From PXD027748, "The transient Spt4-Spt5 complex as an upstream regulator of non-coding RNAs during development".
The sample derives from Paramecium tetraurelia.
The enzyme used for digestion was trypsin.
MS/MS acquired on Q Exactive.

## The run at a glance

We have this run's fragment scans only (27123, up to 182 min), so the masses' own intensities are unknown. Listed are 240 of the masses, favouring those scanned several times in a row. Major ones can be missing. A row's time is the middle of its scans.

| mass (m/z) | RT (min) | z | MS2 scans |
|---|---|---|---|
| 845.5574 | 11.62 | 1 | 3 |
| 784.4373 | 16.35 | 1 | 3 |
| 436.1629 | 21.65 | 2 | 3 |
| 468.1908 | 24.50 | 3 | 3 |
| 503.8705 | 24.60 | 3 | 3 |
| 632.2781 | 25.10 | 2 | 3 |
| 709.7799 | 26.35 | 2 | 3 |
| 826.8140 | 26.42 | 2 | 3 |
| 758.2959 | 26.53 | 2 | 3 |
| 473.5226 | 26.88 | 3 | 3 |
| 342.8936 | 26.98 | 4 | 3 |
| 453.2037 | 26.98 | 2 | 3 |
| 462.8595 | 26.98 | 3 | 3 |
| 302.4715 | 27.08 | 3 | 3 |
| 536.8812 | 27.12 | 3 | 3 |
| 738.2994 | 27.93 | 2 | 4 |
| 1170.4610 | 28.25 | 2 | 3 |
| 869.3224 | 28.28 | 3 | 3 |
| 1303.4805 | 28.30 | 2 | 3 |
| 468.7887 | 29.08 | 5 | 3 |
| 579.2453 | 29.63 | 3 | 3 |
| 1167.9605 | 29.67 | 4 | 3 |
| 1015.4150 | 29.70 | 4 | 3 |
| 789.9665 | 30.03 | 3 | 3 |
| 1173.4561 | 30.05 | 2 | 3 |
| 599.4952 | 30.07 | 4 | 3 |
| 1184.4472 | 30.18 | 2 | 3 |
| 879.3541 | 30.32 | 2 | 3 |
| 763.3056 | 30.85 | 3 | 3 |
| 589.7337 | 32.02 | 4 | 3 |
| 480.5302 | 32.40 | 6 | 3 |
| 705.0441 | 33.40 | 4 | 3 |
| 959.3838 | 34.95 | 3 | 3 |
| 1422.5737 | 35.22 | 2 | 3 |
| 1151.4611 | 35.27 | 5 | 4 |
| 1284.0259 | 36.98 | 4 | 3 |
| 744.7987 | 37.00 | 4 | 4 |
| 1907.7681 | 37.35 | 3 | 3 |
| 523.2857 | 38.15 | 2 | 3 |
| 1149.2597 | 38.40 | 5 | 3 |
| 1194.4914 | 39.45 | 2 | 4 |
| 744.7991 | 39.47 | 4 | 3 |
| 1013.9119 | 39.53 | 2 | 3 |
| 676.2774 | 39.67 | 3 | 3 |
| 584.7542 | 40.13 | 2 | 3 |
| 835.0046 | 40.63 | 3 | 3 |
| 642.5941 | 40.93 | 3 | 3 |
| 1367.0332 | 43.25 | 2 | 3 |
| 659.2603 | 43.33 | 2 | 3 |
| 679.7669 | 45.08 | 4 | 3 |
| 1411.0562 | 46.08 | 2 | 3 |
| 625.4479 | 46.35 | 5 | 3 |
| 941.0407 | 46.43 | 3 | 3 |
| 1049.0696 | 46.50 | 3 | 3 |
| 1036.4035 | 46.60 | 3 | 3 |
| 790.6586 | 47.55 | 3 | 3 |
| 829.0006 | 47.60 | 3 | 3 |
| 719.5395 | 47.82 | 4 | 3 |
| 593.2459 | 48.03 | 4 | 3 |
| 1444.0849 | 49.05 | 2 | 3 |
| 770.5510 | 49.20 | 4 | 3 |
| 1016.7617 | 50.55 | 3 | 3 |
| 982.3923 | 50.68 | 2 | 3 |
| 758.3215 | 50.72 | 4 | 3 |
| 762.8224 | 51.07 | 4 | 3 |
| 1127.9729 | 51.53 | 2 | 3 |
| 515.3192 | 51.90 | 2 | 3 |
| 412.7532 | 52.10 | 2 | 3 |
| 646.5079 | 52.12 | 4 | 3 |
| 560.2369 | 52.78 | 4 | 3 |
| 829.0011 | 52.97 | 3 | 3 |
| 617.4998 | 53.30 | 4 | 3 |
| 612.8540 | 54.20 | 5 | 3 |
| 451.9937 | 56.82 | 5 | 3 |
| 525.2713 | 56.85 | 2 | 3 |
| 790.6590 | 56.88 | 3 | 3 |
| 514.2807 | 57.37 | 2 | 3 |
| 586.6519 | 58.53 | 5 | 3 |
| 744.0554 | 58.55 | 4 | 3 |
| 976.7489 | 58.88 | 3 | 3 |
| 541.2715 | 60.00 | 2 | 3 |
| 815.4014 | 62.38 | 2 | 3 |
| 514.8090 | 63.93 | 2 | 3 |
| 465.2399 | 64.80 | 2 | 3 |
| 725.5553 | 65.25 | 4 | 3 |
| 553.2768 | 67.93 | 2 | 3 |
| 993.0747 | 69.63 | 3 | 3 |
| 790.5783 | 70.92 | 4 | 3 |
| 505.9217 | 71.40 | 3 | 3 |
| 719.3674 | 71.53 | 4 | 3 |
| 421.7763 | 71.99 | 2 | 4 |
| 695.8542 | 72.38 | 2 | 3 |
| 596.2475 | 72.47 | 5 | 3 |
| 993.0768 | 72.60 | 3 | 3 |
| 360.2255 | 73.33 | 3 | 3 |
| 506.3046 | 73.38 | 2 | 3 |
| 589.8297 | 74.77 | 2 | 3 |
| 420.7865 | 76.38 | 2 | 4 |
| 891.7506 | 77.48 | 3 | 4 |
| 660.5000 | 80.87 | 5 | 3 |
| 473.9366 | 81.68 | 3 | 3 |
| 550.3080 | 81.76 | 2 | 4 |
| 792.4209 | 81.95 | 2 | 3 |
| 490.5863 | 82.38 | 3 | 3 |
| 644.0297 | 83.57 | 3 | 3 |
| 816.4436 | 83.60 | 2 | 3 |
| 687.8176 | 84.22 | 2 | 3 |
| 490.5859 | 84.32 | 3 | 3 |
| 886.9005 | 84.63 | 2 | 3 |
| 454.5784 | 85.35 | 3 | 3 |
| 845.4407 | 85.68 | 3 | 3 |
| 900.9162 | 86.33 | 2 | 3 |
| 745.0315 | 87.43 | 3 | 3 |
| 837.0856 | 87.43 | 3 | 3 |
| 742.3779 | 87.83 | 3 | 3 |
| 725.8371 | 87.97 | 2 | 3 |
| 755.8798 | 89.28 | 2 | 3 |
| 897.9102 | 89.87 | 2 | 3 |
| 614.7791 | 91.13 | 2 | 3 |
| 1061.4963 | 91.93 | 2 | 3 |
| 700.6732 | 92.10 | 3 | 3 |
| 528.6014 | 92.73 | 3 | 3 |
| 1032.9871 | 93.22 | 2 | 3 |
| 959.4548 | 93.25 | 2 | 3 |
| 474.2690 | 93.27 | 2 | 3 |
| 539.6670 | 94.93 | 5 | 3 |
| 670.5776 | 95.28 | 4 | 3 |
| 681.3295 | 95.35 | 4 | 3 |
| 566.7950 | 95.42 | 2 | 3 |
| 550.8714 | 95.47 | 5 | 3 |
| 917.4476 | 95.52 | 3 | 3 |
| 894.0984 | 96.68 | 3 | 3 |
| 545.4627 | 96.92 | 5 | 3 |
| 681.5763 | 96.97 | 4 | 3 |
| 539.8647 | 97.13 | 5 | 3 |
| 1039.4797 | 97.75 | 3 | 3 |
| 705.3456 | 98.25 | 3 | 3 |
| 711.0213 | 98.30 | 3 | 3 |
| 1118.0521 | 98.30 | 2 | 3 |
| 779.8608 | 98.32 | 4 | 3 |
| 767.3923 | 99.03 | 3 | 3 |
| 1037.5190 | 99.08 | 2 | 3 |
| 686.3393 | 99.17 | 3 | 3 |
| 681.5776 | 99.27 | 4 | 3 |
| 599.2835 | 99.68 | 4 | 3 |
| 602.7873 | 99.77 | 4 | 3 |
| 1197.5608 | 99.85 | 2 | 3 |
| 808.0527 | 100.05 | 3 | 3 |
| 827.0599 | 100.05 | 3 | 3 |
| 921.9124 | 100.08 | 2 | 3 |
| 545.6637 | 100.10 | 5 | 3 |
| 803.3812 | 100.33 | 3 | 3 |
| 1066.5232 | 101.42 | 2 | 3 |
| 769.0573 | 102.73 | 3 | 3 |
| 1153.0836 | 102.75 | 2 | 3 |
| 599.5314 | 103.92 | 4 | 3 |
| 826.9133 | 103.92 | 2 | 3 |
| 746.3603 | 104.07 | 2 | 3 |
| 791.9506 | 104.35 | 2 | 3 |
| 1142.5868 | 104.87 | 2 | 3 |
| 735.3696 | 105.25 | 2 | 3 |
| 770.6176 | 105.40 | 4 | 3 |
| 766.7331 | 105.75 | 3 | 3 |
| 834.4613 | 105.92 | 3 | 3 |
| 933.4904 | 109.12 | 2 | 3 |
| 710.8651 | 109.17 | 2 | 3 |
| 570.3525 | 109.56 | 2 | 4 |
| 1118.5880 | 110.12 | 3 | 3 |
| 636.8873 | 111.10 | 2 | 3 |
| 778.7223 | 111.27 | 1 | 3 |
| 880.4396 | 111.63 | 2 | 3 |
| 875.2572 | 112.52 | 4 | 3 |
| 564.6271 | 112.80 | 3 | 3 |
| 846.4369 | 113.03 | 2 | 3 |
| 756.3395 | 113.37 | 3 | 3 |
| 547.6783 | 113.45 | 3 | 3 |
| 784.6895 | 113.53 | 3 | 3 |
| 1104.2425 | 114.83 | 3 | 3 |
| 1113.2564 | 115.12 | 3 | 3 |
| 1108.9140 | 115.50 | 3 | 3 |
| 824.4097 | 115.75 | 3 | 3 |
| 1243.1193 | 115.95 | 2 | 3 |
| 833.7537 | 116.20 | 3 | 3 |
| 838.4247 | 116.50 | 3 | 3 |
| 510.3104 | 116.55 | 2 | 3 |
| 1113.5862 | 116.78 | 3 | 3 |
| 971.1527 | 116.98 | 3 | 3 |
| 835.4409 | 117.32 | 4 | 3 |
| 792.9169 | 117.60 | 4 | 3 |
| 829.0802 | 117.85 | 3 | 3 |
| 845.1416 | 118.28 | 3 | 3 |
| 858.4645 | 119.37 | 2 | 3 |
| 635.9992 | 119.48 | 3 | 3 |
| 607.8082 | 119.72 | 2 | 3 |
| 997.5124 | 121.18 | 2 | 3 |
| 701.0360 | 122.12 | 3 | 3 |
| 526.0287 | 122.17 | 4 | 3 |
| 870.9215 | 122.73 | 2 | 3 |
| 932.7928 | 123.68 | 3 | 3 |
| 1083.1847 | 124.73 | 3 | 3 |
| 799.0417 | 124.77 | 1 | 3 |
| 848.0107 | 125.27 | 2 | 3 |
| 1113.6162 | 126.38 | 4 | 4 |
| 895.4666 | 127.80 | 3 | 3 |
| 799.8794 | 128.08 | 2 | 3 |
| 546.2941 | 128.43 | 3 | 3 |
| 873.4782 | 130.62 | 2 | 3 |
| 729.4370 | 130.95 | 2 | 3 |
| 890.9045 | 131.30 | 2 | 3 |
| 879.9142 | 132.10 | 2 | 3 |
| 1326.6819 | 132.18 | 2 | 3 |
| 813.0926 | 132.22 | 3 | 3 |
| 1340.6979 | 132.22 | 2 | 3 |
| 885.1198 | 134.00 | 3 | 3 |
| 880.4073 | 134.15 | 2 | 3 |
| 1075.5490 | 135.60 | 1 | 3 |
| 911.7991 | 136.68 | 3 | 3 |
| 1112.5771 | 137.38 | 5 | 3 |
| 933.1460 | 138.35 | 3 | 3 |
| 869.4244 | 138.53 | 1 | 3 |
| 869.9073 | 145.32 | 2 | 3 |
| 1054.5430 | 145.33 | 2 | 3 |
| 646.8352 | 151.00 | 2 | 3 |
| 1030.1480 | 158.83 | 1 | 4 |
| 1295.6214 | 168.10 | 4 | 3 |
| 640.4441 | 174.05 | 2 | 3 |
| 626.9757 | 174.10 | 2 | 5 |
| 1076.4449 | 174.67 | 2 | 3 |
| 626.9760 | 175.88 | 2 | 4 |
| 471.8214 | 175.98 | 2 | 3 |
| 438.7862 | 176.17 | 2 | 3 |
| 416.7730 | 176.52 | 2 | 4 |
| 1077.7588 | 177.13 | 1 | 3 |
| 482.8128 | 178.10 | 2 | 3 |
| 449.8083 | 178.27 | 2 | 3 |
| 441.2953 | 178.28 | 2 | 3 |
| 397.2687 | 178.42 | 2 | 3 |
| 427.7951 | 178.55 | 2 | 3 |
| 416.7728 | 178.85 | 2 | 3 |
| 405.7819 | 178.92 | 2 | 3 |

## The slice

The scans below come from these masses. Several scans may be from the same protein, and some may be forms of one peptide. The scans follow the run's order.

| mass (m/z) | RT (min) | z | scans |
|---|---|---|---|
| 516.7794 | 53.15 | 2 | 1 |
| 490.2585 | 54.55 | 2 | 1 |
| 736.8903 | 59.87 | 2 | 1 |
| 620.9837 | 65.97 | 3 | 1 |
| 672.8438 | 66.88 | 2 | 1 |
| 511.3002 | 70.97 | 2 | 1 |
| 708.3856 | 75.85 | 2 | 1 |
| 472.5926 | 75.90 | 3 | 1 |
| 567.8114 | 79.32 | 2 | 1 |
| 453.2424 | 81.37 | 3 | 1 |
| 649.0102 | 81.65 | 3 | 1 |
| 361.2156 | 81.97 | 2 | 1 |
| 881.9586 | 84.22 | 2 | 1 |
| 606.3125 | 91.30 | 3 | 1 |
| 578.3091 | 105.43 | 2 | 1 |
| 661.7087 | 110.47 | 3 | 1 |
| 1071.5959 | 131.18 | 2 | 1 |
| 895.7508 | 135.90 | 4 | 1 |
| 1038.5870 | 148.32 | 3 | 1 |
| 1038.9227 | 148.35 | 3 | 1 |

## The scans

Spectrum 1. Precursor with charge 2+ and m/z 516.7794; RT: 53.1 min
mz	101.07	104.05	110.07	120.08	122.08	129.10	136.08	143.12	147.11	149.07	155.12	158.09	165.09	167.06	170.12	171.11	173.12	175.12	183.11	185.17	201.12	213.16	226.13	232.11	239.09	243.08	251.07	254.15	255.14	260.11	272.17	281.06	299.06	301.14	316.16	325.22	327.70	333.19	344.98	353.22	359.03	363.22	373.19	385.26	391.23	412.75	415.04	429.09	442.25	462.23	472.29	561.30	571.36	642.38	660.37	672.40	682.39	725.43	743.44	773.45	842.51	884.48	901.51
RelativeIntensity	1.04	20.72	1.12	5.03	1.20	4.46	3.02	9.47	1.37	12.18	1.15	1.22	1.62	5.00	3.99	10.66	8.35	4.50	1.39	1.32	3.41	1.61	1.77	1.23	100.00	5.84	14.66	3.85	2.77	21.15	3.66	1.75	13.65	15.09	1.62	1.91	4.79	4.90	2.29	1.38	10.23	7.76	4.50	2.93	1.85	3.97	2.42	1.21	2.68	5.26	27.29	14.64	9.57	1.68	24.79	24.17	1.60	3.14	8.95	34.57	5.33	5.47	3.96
Peptide candidates:
- MQIVVESAR, probability 99%
Protein: isoleucine--tRNA ligase (GSPATT00012890001, A0D2Y8)
Peak assignments:
773.45	y7
660.37	y6
260.11	b2
104.05	immonium M
561.30	y5
243.08	b2-NH3
884.48	y8-NH3
462.23	y4
333.19	y3
373.19	b3
175.12	y1
901.51	y8
442.25	y8-H2O++
316.16	y3-NH3
158.09	y1-NH3
101.07	immonium Q

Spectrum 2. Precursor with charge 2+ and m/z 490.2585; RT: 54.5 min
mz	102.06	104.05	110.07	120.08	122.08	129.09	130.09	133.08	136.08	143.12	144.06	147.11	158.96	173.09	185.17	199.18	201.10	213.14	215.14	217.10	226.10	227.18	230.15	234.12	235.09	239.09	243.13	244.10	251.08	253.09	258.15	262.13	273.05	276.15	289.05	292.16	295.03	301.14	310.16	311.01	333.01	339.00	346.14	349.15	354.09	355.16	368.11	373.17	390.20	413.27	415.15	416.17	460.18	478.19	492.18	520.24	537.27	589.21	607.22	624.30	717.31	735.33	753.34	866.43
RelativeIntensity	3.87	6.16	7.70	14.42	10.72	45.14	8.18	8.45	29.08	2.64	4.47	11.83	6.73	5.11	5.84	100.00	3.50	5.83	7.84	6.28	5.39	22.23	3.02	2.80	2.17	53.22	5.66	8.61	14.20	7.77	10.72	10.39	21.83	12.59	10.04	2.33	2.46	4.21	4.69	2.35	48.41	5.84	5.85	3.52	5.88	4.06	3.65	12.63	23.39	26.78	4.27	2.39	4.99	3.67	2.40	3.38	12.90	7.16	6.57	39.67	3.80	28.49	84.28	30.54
Peptide candidates:
- LLESFNEK, probability 99%
Protein: isoleucine--tRNA ligase (GSPATT00012890001, A0D2Y8)
Peak assignments:
199.18	a2
753.34	y6
624.30	y5
866.43	y7
735.33	y6-H2O
390.20	y3
227.18	b2
120.08	immonium F
537.27	y4
373.17	y3-NH3
276.15	y2
147.11	y1
258.15	y2-H2O
130.09	y1-NH3
215.14	internal-LE-CO
243.13	internal-LE
102.06	immonium E
478.19	internal-ESFN
349.15	internal-SFN
520.24	y4-NH3

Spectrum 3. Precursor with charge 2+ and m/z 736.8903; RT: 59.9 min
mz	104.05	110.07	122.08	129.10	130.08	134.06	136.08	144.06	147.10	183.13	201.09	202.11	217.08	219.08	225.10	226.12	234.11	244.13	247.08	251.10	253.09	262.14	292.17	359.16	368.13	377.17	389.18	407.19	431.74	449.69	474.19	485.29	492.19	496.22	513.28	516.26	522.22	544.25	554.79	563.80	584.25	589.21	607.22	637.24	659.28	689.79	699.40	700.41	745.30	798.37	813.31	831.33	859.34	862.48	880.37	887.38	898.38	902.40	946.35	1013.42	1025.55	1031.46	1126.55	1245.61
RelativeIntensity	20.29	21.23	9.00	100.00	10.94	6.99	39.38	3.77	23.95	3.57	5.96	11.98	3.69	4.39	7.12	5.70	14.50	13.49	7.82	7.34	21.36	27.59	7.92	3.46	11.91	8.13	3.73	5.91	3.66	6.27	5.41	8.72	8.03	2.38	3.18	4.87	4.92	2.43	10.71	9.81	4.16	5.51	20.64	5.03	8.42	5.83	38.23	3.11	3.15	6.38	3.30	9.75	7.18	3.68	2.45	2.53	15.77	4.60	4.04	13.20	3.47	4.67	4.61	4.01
Peptide candidates:
- KVTLGPEHYTISQ, probability 99%
Protein: isoleucine--tRNA ligase (GSPATT00012890001, A0D2Y8)
Peak assignments:
136.08	immonium Y
110.07	immonium H
234.11	y2
554.79	b10-H2O++
563.80	b10++
1126.55	y10-H2O
1245.61	y11
217.08	y2-NH3
862.48	b8
431.74	b8++
1025.55	b9
513.28	b9++

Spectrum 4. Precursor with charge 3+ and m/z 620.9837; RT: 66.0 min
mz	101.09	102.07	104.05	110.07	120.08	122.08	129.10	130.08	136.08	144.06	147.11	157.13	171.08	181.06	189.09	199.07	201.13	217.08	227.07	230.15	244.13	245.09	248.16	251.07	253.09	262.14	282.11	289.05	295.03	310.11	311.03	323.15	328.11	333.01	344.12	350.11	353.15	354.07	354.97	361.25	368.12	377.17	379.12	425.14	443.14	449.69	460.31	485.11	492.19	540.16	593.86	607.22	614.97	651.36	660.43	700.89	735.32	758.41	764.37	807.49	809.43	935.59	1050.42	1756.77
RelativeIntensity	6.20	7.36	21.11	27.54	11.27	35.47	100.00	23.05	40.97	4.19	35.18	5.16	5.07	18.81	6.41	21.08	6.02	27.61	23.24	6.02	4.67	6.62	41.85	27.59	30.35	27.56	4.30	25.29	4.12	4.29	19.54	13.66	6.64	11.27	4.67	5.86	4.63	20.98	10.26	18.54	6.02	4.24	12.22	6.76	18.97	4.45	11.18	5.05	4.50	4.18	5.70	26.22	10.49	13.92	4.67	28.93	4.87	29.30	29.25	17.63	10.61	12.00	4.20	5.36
Peptide candidates:
- EDTDVDNHKFSIVITK, probability 99%
Protein: isoleucine--tRNA ligase (GSPATT00012890001, A0D2Y8)
Peak assignments:
129.10	y1-H2O
248.16	y2
147.11	y1
758.41	y13++
700.89	y12++
217.08	a2
110.07	immonium H
227.07	b2-H2O
130.08	y1-NH3
443.14	b4-H2O
361.25	y3
807.49	y7
651.36	y11++
935.59	y8
120.08	immonium F
460.31	y4
614.97	p-H2O+++
328.11	b3-H2O
593.86	y10++
660.43	y6

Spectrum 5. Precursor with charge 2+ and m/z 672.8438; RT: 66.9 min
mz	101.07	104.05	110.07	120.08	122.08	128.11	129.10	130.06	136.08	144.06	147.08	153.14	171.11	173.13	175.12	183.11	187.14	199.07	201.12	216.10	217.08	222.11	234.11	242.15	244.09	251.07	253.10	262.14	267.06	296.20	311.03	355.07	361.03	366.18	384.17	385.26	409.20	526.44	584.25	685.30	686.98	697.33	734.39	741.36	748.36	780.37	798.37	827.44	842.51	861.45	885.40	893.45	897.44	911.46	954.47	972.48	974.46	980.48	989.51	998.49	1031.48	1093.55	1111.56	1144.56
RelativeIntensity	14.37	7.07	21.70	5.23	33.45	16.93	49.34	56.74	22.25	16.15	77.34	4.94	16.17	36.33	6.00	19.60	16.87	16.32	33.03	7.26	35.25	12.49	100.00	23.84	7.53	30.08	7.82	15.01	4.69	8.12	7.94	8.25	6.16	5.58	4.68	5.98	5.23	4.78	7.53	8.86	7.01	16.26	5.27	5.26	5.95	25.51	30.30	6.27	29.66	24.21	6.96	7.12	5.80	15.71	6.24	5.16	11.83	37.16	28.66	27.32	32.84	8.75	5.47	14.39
Relative to scan 3, this peptide measures about 128.09 Da lighter. The peaks in common include scan 3's y2. Shifted by that mass: that scan's b8 to 734.39 (b7 here), b9 to 897.44 (b8 here).
Peptide candidates:
- VTLGPEHYTISQ, probability 99%
Protein: isoleucine--tRNA ligase (GSPATT00012890001, A0D2Y8)
Peak assignments:
234.11	y2
980.48	b9-H2O
173.13	a2
217.08	y2-NH3
201.12	b2
1031.48	y9
998.49	b9
136.08	immonium Y
110.07	immonium H
183.11	b2-H2O
1144.56	y10
101.07	immonium Q
974.46	y8
1093.55	b10-H2O
296.20	b3-H2O
216.10	y2-H2O
748.36	y6
897.44	b8
1111.56	b10
734.39	b7
741.36	internal-PEHYTI

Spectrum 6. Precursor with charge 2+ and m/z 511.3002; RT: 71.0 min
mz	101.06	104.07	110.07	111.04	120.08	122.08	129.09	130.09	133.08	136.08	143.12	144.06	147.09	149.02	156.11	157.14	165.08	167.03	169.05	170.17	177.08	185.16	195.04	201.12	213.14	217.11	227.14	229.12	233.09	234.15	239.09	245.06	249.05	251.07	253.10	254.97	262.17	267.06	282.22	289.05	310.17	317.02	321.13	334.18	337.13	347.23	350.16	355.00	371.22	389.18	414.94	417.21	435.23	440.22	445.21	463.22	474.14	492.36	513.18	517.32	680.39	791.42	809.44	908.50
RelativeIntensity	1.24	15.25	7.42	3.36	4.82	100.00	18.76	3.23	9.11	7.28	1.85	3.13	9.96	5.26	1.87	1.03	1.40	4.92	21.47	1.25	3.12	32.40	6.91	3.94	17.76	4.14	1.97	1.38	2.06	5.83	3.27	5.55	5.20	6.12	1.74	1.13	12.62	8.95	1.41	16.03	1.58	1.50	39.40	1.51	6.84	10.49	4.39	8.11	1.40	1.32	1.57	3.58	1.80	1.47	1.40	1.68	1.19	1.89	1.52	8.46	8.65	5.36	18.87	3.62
Peptide candidates:
- LVEYGILSK, probability 95%
Protein: Helicase C-terminal domain-containing protein (GSPATT00034099001, A0C1F6)
Peak assignments:
185.16	a2
809.44	y7
347.23	y3
680.39	y6
517.32	y5
136.08	immonium Y
234.15	y2
791.42	y7-H2O
908.50	y8
130.09	y1-NH3
463.22	internal-EYGI
334.18	internal-YGI

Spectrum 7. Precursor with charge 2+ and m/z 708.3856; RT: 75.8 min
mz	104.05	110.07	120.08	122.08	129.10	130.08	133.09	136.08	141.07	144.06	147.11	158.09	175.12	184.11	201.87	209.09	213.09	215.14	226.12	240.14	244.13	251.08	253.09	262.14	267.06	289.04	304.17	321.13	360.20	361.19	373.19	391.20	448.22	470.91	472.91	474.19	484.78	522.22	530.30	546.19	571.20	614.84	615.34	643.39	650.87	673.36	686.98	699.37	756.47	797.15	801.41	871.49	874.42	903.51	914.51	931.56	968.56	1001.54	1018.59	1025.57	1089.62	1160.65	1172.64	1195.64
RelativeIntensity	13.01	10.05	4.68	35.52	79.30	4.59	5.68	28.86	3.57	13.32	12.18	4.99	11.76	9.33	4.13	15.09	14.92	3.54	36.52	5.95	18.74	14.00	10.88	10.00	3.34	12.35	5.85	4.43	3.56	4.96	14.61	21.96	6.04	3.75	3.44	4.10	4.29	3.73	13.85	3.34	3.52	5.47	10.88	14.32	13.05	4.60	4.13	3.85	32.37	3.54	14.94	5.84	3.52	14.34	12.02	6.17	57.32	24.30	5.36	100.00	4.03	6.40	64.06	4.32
Peptide candidates:
- DKFGPDLIQQVR, probability 99%
Protein: isoleucine--tRNA ligase (GSPATT00012890001, A0D2Y8)
Peak assignments:
1025.57	y9
1172.64	y10
968.56	y8
226.12	b2-H2O
756.47	y6
391.20	b3
244.13	b2
213.09	internal-PD
373.19	b3-H2O
643.39	y5
530.30	y4
650.87	y11++
175.12	y1
448.22	b4
871.49	y7
158.09	y1-NH3
120.08	immonium F
484.78	y8++
699.37	p-H2O++

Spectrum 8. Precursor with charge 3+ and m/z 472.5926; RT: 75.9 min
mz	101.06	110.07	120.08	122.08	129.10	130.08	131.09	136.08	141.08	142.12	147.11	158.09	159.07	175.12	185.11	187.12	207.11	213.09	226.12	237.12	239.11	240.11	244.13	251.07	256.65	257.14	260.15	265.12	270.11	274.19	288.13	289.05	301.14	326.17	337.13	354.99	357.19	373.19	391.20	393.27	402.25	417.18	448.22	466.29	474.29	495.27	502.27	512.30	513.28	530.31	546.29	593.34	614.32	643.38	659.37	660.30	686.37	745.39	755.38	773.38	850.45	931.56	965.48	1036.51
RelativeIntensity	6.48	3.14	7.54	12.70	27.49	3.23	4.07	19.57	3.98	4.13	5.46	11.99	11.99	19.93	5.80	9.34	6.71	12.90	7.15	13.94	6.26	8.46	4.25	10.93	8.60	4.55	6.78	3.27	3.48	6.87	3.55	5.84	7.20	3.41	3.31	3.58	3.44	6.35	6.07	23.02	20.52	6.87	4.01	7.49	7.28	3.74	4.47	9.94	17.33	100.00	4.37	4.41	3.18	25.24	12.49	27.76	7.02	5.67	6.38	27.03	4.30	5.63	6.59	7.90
The same neutral mass as scan 7, in a different charge state and at about the same time. Recurring here: scan 7's b2, b3, b4, y1, y4 and y5.
Peptide candidates:
- DKFGPDLIQQVR, probability 99%
Protein: isoleucine--tRNA ligase (GSPATT00012890001, A0D2Y8)
Peak assignments:
530.31	y4
660.30	b6
773.38	b7
643.38	y5
402.25	y3
175.12	y1
513.28	y4-NH3
213.09	internal-PD
158.09	y1-NH3
512.30	y4-H2O
120.08	immonium F
226.12	b2-H2O
274.19	y2
417.18	internal-FGPD
755.38	b7-H2O
373.19	b3-H2O
391.20	b3
745.39	a7
257.14	y4-NH3++
244.13	b2
448.22	b4
270.11	internal-GPD
326.17	internal-PDL

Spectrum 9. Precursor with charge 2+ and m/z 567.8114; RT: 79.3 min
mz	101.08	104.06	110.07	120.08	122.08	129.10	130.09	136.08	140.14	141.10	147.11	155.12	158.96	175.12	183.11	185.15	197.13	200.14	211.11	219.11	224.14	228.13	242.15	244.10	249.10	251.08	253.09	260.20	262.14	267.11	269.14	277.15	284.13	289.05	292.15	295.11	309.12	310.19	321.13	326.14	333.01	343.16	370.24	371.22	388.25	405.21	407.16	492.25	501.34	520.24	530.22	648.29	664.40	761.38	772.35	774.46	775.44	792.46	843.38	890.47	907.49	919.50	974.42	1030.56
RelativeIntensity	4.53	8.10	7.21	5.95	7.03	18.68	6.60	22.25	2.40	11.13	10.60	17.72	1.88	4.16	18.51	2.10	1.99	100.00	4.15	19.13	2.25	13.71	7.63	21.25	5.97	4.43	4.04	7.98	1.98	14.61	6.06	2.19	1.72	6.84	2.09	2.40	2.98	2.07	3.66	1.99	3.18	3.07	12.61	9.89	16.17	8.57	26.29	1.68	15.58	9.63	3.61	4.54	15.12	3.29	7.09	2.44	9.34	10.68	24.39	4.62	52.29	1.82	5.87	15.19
Peptide candidates:
- NIDQYIQLK, probability 99%
Protein: isoleucine--tRNA ligase (GSPATT00012890001, A0D2Y8)
Peak assignments:
200.14	a2
907.49	y7
407.16	internal-DQY
136.08	immonium Y
244.10	internal-DQ
129.10	y1-H2O
501.34	y4
664.40	y5
228.13	b2
792.46	y6
147.11	y1
520.24	internal-IDQY
775.44	y6-NH3
405.21	internal-QYI
260.20	y2
130.09	y1-NH3
211.11	b2-NH3
343.16	b3
277.15	internal-YI
326.14	b3-NH3

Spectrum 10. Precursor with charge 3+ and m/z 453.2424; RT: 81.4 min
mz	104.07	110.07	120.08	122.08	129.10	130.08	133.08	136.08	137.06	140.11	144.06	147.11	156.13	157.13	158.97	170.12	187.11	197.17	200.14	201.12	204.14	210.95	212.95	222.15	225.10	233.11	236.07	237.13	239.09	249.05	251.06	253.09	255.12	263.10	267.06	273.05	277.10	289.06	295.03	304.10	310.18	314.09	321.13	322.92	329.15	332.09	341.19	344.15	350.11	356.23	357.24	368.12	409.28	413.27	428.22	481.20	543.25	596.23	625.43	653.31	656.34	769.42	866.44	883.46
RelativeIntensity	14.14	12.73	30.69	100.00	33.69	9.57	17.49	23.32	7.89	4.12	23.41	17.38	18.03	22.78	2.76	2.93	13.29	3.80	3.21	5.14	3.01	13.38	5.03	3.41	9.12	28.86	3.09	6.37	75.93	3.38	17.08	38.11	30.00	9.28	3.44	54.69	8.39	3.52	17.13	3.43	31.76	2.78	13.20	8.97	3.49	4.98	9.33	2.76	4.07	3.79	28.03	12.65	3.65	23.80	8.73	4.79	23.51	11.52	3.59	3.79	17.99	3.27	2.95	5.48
Peptide candidates:
- IFDVNLIDSHGK, probability 99%
Protein: Poly [ADP-ribose] polymerase (GSPATT00017271001, A0DIP7)
Peak assignments:
129.10	y1-H2O
120.08	immonium F
543.25	y5
656.34	y6
147.11	y1
187.11	y2-NH3
110.07	immonium H
341.19	y3
428.22	y4
883.46	y8
769.42	y7
204.14	y2
866.44	y8-NH3

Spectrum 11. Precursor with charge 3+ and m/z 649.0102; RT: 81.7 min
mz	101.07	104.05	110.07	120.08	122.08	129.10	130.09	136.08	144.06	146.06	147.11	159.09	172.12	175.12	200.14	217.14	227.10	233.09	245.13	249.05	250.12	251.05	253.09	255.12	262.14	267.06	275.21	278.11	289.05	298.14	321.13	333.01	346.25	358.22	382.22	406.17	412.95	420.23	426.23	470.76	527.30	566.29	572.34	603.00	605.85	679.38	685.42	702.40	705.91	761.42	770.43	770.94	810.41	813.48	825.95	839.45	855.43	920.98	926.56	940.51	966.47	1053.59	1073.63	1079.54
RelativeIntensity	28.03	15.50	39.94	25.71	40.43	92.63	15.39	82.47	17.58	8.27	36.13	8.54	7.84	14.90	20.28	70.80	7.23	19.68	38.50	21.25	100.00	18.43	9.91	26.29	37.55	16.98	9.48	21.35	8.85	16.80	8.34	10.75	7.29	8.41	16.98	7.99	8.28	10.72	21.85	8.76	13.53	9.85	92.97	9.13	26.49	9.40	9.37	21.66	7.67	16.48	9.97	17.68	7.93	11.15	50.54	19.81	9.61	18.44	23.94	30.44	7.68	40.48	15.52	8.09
Peptide candidates:
- NYQESIHFLQIPEAKK, probability 99%
Protein: isoleucine--tRNA ligase (GSPATT00012890001, A0D2Y8)
Peak assignments:
250.12	a2
572.34	y5
129.10	y1-H2O
136.08	immonium Y
825.95	y14-NH3++
110.07	immonium H
147.11	y1
101.07	immonium Q
605.85	y10++
120.08	immonium F
926.56	y8
426.23	internal-PEAK
278.11	b2
200.14	internal-AK
298.14	internal-PEA
761.42	y13-H2O++
1073.63	y9
130.09	y1-NH3
813.48	y7
770.43	y13++
275.21	y2
685.42	y6
406.17	b3
705.91	y12++
346.25	y3
227.10	internal-PE

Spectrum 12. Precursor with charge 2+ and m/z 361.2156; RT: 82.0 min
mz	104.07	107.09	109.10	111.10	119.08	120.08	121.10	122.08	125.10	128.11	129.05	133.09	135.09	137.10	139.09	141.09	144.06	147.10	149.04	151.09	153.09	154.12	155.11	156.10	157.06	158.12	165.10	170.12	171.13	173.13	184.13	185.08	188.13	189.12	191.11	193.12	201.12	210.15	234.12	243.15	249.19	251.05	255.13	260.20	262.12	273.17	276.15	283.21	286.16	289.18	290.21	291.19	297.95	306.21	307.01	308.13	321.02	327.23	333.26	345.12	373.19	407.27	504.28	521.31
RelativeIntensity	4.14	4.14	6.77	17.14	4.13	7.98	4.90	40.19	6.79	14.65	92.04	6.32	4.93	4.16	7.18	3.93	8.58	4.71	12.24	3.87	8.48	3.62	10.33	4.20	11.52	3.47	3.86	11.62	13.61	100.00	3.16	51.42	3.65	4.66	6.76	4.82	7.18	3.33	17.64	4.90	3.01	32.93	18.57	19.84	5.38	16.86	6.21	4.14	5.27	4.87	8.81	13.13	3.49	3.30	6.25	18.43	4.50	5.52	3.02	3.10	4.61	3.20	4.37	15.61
Peptide candidates:
- ISGGFLK, probability 75%
Protein: Uncharacterized protein (GSPATT00007105001, A0CDM7), if the peptide is right
Peak assignments:
173.13	a2
260.20	y2
521.31	y5
120.08	immonium F
201.12	b2
262.12	internal-GGF
504.28	y5-NH3
407.27	y3

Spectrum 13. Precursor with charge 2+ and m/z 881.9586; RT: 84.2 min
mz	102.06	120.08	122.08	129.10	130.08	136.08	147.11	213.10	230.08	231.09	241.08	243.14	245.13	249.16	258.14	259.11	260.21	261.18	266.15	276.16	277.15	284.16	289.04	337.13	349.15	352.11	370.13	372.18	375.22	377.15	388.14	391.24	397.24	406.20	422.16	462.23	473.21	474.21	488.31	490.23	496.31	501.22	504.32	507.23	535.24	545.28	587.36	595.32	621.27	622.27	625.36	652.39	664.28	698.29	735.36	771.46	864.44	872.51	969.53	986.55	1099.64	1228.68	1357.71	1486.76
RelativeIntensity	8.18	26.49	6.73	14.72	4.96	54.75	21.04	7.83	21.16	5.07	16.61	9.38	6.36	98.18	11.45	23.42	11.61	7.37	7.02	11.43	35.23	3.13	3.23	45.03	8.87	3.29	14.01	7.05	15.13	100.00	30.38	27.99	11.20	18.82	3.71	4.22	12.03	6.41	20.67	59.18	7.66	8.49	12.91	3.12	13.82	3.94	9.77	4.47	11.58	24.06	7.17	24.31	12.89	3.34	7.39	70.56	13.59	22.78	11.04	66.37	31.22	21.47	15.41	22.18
Peptide candidates:
- YIEEEINTPSVLVEK, probability 99%
Protein: isoleucine--tRNA ligase (GSPATT00012890001, A0D2Y8)
Peak assignments:
249.16	a2
771.46	y7
986.55	y9
136.08	immonium Y
277.15	b2
1099.64	y10
388.14	internal-EEE
872.51	y8
1486.76	y13
1228.68	y11
147.11	y1
488.31	y4
406.20	b3
1357.71	y12
375.22	y3
129.10	y1-H2O
370.13	internal-EEE-H2O
535.24	b4
664.28	b5
258.14	y2-H2O
276.16	y2
397.24	internal-PSVL
969.53	y9-NH3
243.14	internal-IE
501.22	internal-IEEE
102.06	immonium E
496.31	internal-PSVLV
625.36	internal-PSVLVE
266.15	internal-PSV-H2O
284.16	internal-PSV

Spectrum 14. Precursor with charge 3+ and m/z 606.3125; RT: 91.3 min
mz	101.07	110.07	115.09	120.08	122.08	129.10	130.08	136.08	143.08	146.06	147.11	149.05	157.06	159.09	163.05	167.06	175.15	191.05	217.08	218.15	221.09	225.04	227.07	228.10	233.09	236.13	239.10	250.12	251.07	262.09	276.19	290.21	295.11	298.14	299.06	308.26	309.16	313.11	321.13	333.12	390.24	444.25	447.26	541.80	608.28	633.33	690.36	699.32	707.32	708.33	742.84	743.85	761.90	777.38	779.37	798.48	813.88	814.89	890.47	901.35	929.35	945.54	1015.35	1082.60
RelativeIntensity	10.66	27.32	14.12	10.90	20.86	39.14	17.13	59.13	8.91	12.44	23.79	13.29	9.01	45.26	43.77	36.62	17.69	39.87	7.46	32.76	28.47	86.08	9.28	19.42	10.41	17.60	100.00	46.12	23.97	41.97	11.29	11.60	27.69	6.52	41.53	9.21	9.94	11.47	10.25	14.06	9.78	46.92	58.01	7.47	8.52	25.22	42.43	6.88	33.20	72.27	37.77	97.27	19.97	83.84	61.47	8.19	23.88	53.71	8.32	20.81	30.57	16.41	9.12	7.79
Compared with scan 11, the neutral mass is about 128.09 Da lighter. Recurring here: scan 11's y1. Moved by the same mass, divided by the ion's charge: that scan's y3 to 218.15 (y2 here), y5 to 444.25 (y4 here), y8 to 798.48 (y7 here), y9 to 945.54 (y8 here), y10++ to 541.80 (y9++ here).
Peptide candidates:
- NYQESIHFLQIPEAK, probability 90%
Protein: isoleucine--tRNA ligase (GSPATT00012890001, A0D2Y8)
Peak assignments:
136.08	immonium Y
444.25	y4
218.15	y2
110.07	immonium H
147.11	y1
761.90	y13-NH3++
945.54	y8
120.08	immonium F
101.07	immonium Q
798.48	y7
1082.60	y9
541.80	y9++

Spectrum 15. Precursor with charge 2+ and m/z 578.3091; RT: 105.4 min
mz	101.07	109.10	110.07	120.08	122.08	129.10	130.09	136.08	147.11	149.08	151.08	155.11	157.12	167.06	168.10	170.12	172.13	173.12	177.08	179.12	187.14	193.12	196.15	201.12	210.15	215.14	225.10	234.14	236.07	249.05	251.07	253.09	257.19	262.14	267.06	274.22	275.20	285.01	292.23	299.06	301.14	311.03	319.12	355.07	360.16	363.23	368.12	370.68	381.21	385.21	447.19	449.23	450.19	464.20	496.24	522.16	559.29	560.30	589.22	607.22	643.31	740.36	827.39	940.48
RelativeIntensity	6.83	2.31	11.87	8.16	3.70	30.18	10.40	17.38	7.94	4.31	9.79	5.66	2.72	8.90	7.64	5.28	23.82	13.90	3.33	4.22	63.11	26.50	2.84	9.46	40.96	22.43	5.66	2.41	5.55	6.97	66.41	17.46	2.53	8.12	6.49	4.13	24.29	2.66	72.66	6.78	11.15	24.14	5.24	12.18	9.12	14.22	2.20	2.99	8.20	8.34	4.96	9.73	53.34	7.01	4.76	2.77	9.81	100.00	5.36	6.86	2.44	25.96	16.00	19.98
Peptide candidates:
- TLLSPFDFSK as its M+1 isotope, probability 99%
Protein: Poly [ADP-ribose] polymerase (GSPATT00017271001, A0DIP7)
Peak assignments:
187.14	a2
129.10	y1-H2O
740.36	y6
215.14	b2
940.48	y8
827.39	y7
381.21	y3
120.08	immonium F
147.11	y1
496.24	y4
370.68	y6++
643.31	y5
234.14	y2

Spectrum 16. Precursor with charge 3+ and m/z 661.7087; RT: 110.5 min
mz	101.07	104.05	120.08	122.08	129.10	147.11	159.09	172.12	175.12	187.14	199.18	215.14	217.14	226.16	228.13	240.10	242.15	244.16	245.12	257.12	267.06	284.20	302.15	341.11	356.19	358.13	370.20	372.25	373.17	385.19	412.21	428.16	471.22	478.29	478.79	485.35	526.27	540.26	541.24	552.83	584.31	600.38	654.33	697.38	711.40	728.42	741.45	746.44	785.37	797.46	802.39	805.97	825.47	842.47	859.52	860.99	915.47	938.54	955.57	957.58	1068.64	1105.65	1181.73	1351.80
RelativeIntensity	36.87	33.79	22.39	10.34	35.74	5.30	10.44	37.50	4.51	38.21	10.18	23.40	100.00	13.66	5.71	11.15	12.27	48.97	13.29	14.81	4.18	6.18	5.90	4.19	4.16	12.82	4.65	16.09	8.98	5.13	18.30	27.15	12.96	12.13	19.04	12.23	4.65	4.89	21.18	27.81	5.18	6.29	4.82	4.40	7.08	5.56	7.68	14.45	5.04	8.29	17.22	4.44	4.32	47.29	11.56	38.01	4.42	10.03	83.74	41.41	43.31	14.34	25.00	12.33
Peptide candidates:
- MLQQMGLIILNQDLKPK, probability 99%
Protein: Helicase C-terminal domain-containing protein (GSPATT00034099001, A0C1F6)
Peak assignments:
217.14	a2
955.57	y8
244.16	y2
842.47	y7
1068.64	y9
860.99	y15-H2O++
101.07	immonium Q
129.10	y1-H2O
104.05	immonium M
1181.73	y10
802.39	b7
257.12	internal-QQ
226.16	y2-H2O
471.22	internal-LNQD
358.13	internal-NQD
242.15	internal-LQ
485.35	y4
478.29	y8++
938.54	y8-NH3
797.46	y14-NH3++
711.40	y6-NH3
600.38	y5
284.20	internal-GLI
302.15	internal-MGL
228.13	internal-LN
728.42	y6
147.11	y1
785.37	b7-NH3
805.97	y14++
915.47	b8
356.19	internal-LNQ

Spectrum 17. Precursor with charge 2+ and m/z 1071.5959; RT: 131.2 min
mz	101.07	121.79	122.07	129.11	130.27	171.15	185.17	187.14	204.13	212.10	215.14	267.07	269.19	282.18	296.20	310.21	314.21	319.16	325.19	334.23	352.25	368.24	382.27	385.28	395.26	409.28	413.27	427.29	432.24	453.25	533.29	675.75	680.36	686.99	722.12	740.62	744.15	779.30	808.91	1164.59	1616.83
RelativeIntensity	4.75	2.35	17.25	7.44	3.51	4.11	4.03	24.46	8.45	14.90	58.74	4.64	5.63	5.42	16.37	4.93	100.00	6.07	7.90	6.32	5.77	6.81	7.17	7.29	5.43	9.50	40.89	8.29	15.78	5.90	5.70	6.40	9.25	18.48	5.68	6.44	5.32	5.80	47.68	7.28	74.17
Peptide candidates:
- TLVVLPNLQQNIEFTLDGK, probability 99%
Protein: isoleucine--tRNA ligase (GSPATT00012890001, A0D2Y8)
Peak assignments:
314.21	b3
1616.83	y14
215.14	b2
808.91	y14++
413.27	b4
187.14	a2
296.20	b3-H2O
432.24	y4
212.10	internal-PN
409.28	internal-VVLP
680.36	y6
204.13	y2
325.19	internal-LPN
385.28	a4
1164.59	y10
319.16	y3
453.25	internal-PNLQ
533.29	y5
395.26	b4-H2O
310.21	internal-VLP
101.07	immonium Q

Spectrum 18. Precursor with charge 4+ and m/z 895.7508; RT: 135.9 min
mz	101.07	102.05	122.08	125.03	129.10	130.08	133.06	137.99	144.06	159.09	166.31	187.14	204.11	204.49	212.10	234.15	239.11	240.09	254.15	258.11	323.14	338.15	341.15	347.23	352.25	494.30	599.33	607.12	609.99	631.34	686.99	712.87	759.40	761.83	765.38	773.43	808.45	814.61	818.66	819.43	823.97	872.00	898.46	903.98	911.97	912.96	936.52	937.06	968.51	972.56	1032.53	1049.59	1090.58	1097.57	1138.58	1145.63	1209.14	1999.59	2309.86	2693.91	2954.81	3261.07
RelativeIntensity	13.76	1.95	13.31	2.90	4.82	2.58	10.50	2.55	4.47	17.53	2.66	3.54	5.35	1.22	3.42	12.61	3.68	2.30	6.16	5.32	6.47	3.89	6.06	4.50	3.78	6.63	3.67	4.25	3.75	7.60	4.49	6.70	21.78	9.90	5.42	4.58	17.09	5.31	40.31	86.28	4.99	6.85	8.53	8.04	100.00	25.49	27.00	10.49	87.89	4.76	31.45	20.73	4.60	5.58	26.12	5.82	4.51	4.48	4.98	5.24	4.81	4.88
Peptide candidates:
- EAHKLSLKQPVNSLTILATDEQLLQSVQFLSK as its M+1 isotope, probability 90%
Protein: isoleucine--tRNA ligase (GSPATT00012890001, A0D2Y8)
Peak assignments:
936.52	y8
759.40	y13-NH3++
1049.59	y9
808.45	y7
101.07	immonium Q
234.15	y2
937.06	b17++
872.00	b16-NH3++
494.30	y4
823.97	b15++
129.10	y1-H2O
972.56	b18++
773.43	b14++
1209.14	b22++
347.23	y3
338.15	b3

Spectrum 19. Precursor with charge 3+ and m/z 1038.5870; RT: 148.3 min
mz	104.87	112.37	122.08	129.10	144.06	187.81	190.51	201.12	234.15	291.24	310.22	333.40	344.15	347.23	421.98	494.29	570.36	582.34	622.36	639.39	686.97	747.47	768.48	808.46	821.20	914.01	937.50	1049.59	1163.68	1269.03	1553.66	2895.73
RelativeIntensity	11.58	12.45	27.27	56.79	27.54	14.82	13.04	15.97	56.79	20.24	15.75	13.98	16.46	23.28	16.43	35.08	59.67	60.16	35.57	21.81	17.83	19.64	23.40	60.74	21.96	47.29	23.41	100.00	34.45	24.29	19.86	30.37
Peptide candidates:
- LSLKQPVNSLTILATDEQLLQSVQFLSK, probability 90%
Protein: isoleucine--tRNA ligase (GSPATT00012890001, A0D2Y8)
Peak assignments:
1049.59	y9
808.46	y7
582.34	b11-H2O++
570.36	b5
129.10	y1-H2O
234.15	y2
622.36	y5
494.29	y4
1163.68	b11-H2O
347.23	y3
639.39	b12-NH3++
201.12	b2

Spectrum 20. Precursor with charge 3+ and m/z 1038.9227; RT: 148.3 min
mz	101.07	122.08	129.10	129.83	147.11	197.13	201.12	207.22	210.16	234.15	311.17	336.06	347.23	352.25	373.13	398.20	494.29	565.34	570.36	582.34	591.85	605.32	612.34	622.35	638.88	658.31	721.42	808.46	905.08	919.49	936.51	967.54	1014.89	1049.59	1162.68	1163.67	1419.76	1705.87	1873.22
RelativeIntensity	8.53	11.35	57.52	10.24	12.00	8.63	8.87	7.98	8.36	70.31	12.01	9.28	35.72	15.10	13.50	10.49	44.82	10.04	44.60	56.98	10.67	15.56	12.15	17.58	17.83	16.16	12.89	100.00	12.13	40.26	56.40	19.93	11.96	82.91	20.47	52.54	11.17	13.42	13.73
Peptide candidates:
- LSLKQPVNSLTILATDEQLLQSVQFLSK as its M+1 isotope, probability 99%
Protein: isoleucine--tRNA ligase (GSPATT00012890001, A0D2Y8)
Peak assignments:
808.46	y7
1049.59	y9
234.15	y2
582.34	b11-H2O++
936.51	y8
1163.67	b11-H2O
494.29	y4
570.36	b5
919.49	y8-NH3
347.23	y3
1162.68	y10
967.54	b9
638.88	b12-H2O++
622.35	y5
605.32	y5-NH3
373.13	internal-DEQ
721.42	y6
311.17	internal-PVN
147.11	y1
1419.76	y12
398.20	internal-PVNS
201.12	b2

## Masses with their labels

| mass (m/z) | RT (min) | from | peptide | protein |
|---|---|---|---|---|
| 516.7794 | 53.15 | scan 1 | MQIVVESAR | isoleucine--tRNA ligase (A0D2Y8) |
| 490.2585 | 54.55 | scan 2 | LLESFNEK | isoleucine--tRNA ligase (A0D2Y8) |
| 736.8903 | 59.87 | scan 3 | KVTLGPEHYTISQ | isoleucine--tRNA ligase (A0D2Y8) |
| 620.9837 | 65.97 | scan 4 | EDTDVDNHKFSIVITK | isoleucine--tRNA ligase (A0D2Y8) |
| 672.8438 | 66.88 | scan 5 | VTLGPEHYTISQ | isoleucine--tRNA ligase (A0D2Y8) |
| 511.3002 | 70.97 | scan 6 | LVEYGILSK | Helicase C-terminal domain-containing protein (A0C1F6) |
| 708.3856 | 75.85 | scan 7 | DKFGPDLIQQVR | isoleucine--tRNA ligase (A0D2Y8) |
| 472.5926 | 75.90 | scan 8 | DKFGPDLIQQVR | isoleucine--tRNA ligase (A0D2Y8) |
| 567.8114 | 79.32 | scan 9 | NIDQYIQLK | isoleucine--tRNA ligase (A0D2Y8) |
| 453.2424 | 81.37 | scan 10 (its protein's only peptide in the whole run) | IFDVNLIDSHGK | Poly [ADP-ribose] polymerase (A0DIP7) (rests on one peptide) |
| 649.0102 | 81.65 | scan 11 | NYQESIHFLQIPEAKK | isoleucine--tRNA ligase (A0D2Y8) |
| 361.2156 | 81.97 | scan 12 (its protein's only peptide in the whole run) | ISGGFLK (uncertain) | Uncharacterized protein (A0CDM7), if the peptide is right (rests on one peptide) |
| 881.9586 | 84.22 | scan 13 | YIEEEINTPSVLVEK | isoleucine--tRNA ligase (A0D2Y8) |
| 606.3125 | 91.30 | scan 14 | NYQESIHFLQIPEAK | isoleucine--tRNA ligase (A0D2Y8) |
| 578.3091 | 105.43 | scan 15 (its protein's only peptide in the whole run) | TLLSPFDFSK as its M+1 isotope | Poly [ADP-ribose] polymerase (A0DIP7) (rests on one peptide) |
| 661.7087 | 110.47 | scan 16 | MLQQMGLIILNQDLKPK | Helicase C-terminal domain-containing protein (A0C1F6) |
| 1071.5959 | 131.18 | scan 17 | TLVVLPNLQQNIEFTLDGK | isoleucine--tRNA ligase (A0D2Y8) |
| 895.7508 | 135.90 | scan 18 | EAHKLSLKQPVNSLTILATDEQLLQSVQFLSK as its M+1 isotope | isoleucine--tRNA ligase (A0D2Y8) |
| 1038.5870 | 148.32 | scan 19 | LSLKQPVNSLTILATDEQLLQSVQFLSK | isoleucine--tRNA ligase (A0D2Y8) |
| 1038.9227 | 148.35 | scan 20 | LSLKQPVNSLTILATDEQLLQSVQFLSK as its M+1 isotope | isoleucine--tRNA ligase (A0D2Y8) |

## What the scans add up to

- Scans 1, 2, 3, 4, 5, 7, 8, 9, 11, 13, 14, 17, 18, 19 and 20: 13 peptides of isoleucine--tRNA ligase (GSPATT00012890001, A0D2Y8). These scans cover residues 798-813, 827-835, 839-894, 908-919, 1091-1106, 1116-1123 and 1131-1162 of its 1162 residues.
- Scans 6 and 16: 2 peptides of Helicase C-terminal domain-containing protein (GSPATT00034099001, A0C1F6). These scans cover residues 206-214 and 260-276 of its 1123 residues.
- Scans 10 and 15: 2 peptides of Poly [ADP-ribose] polymerase (GSPATT00017271001, A0DIP7). These scans cover residues 1942-1953 and 2157-2166 of its 2574 residues.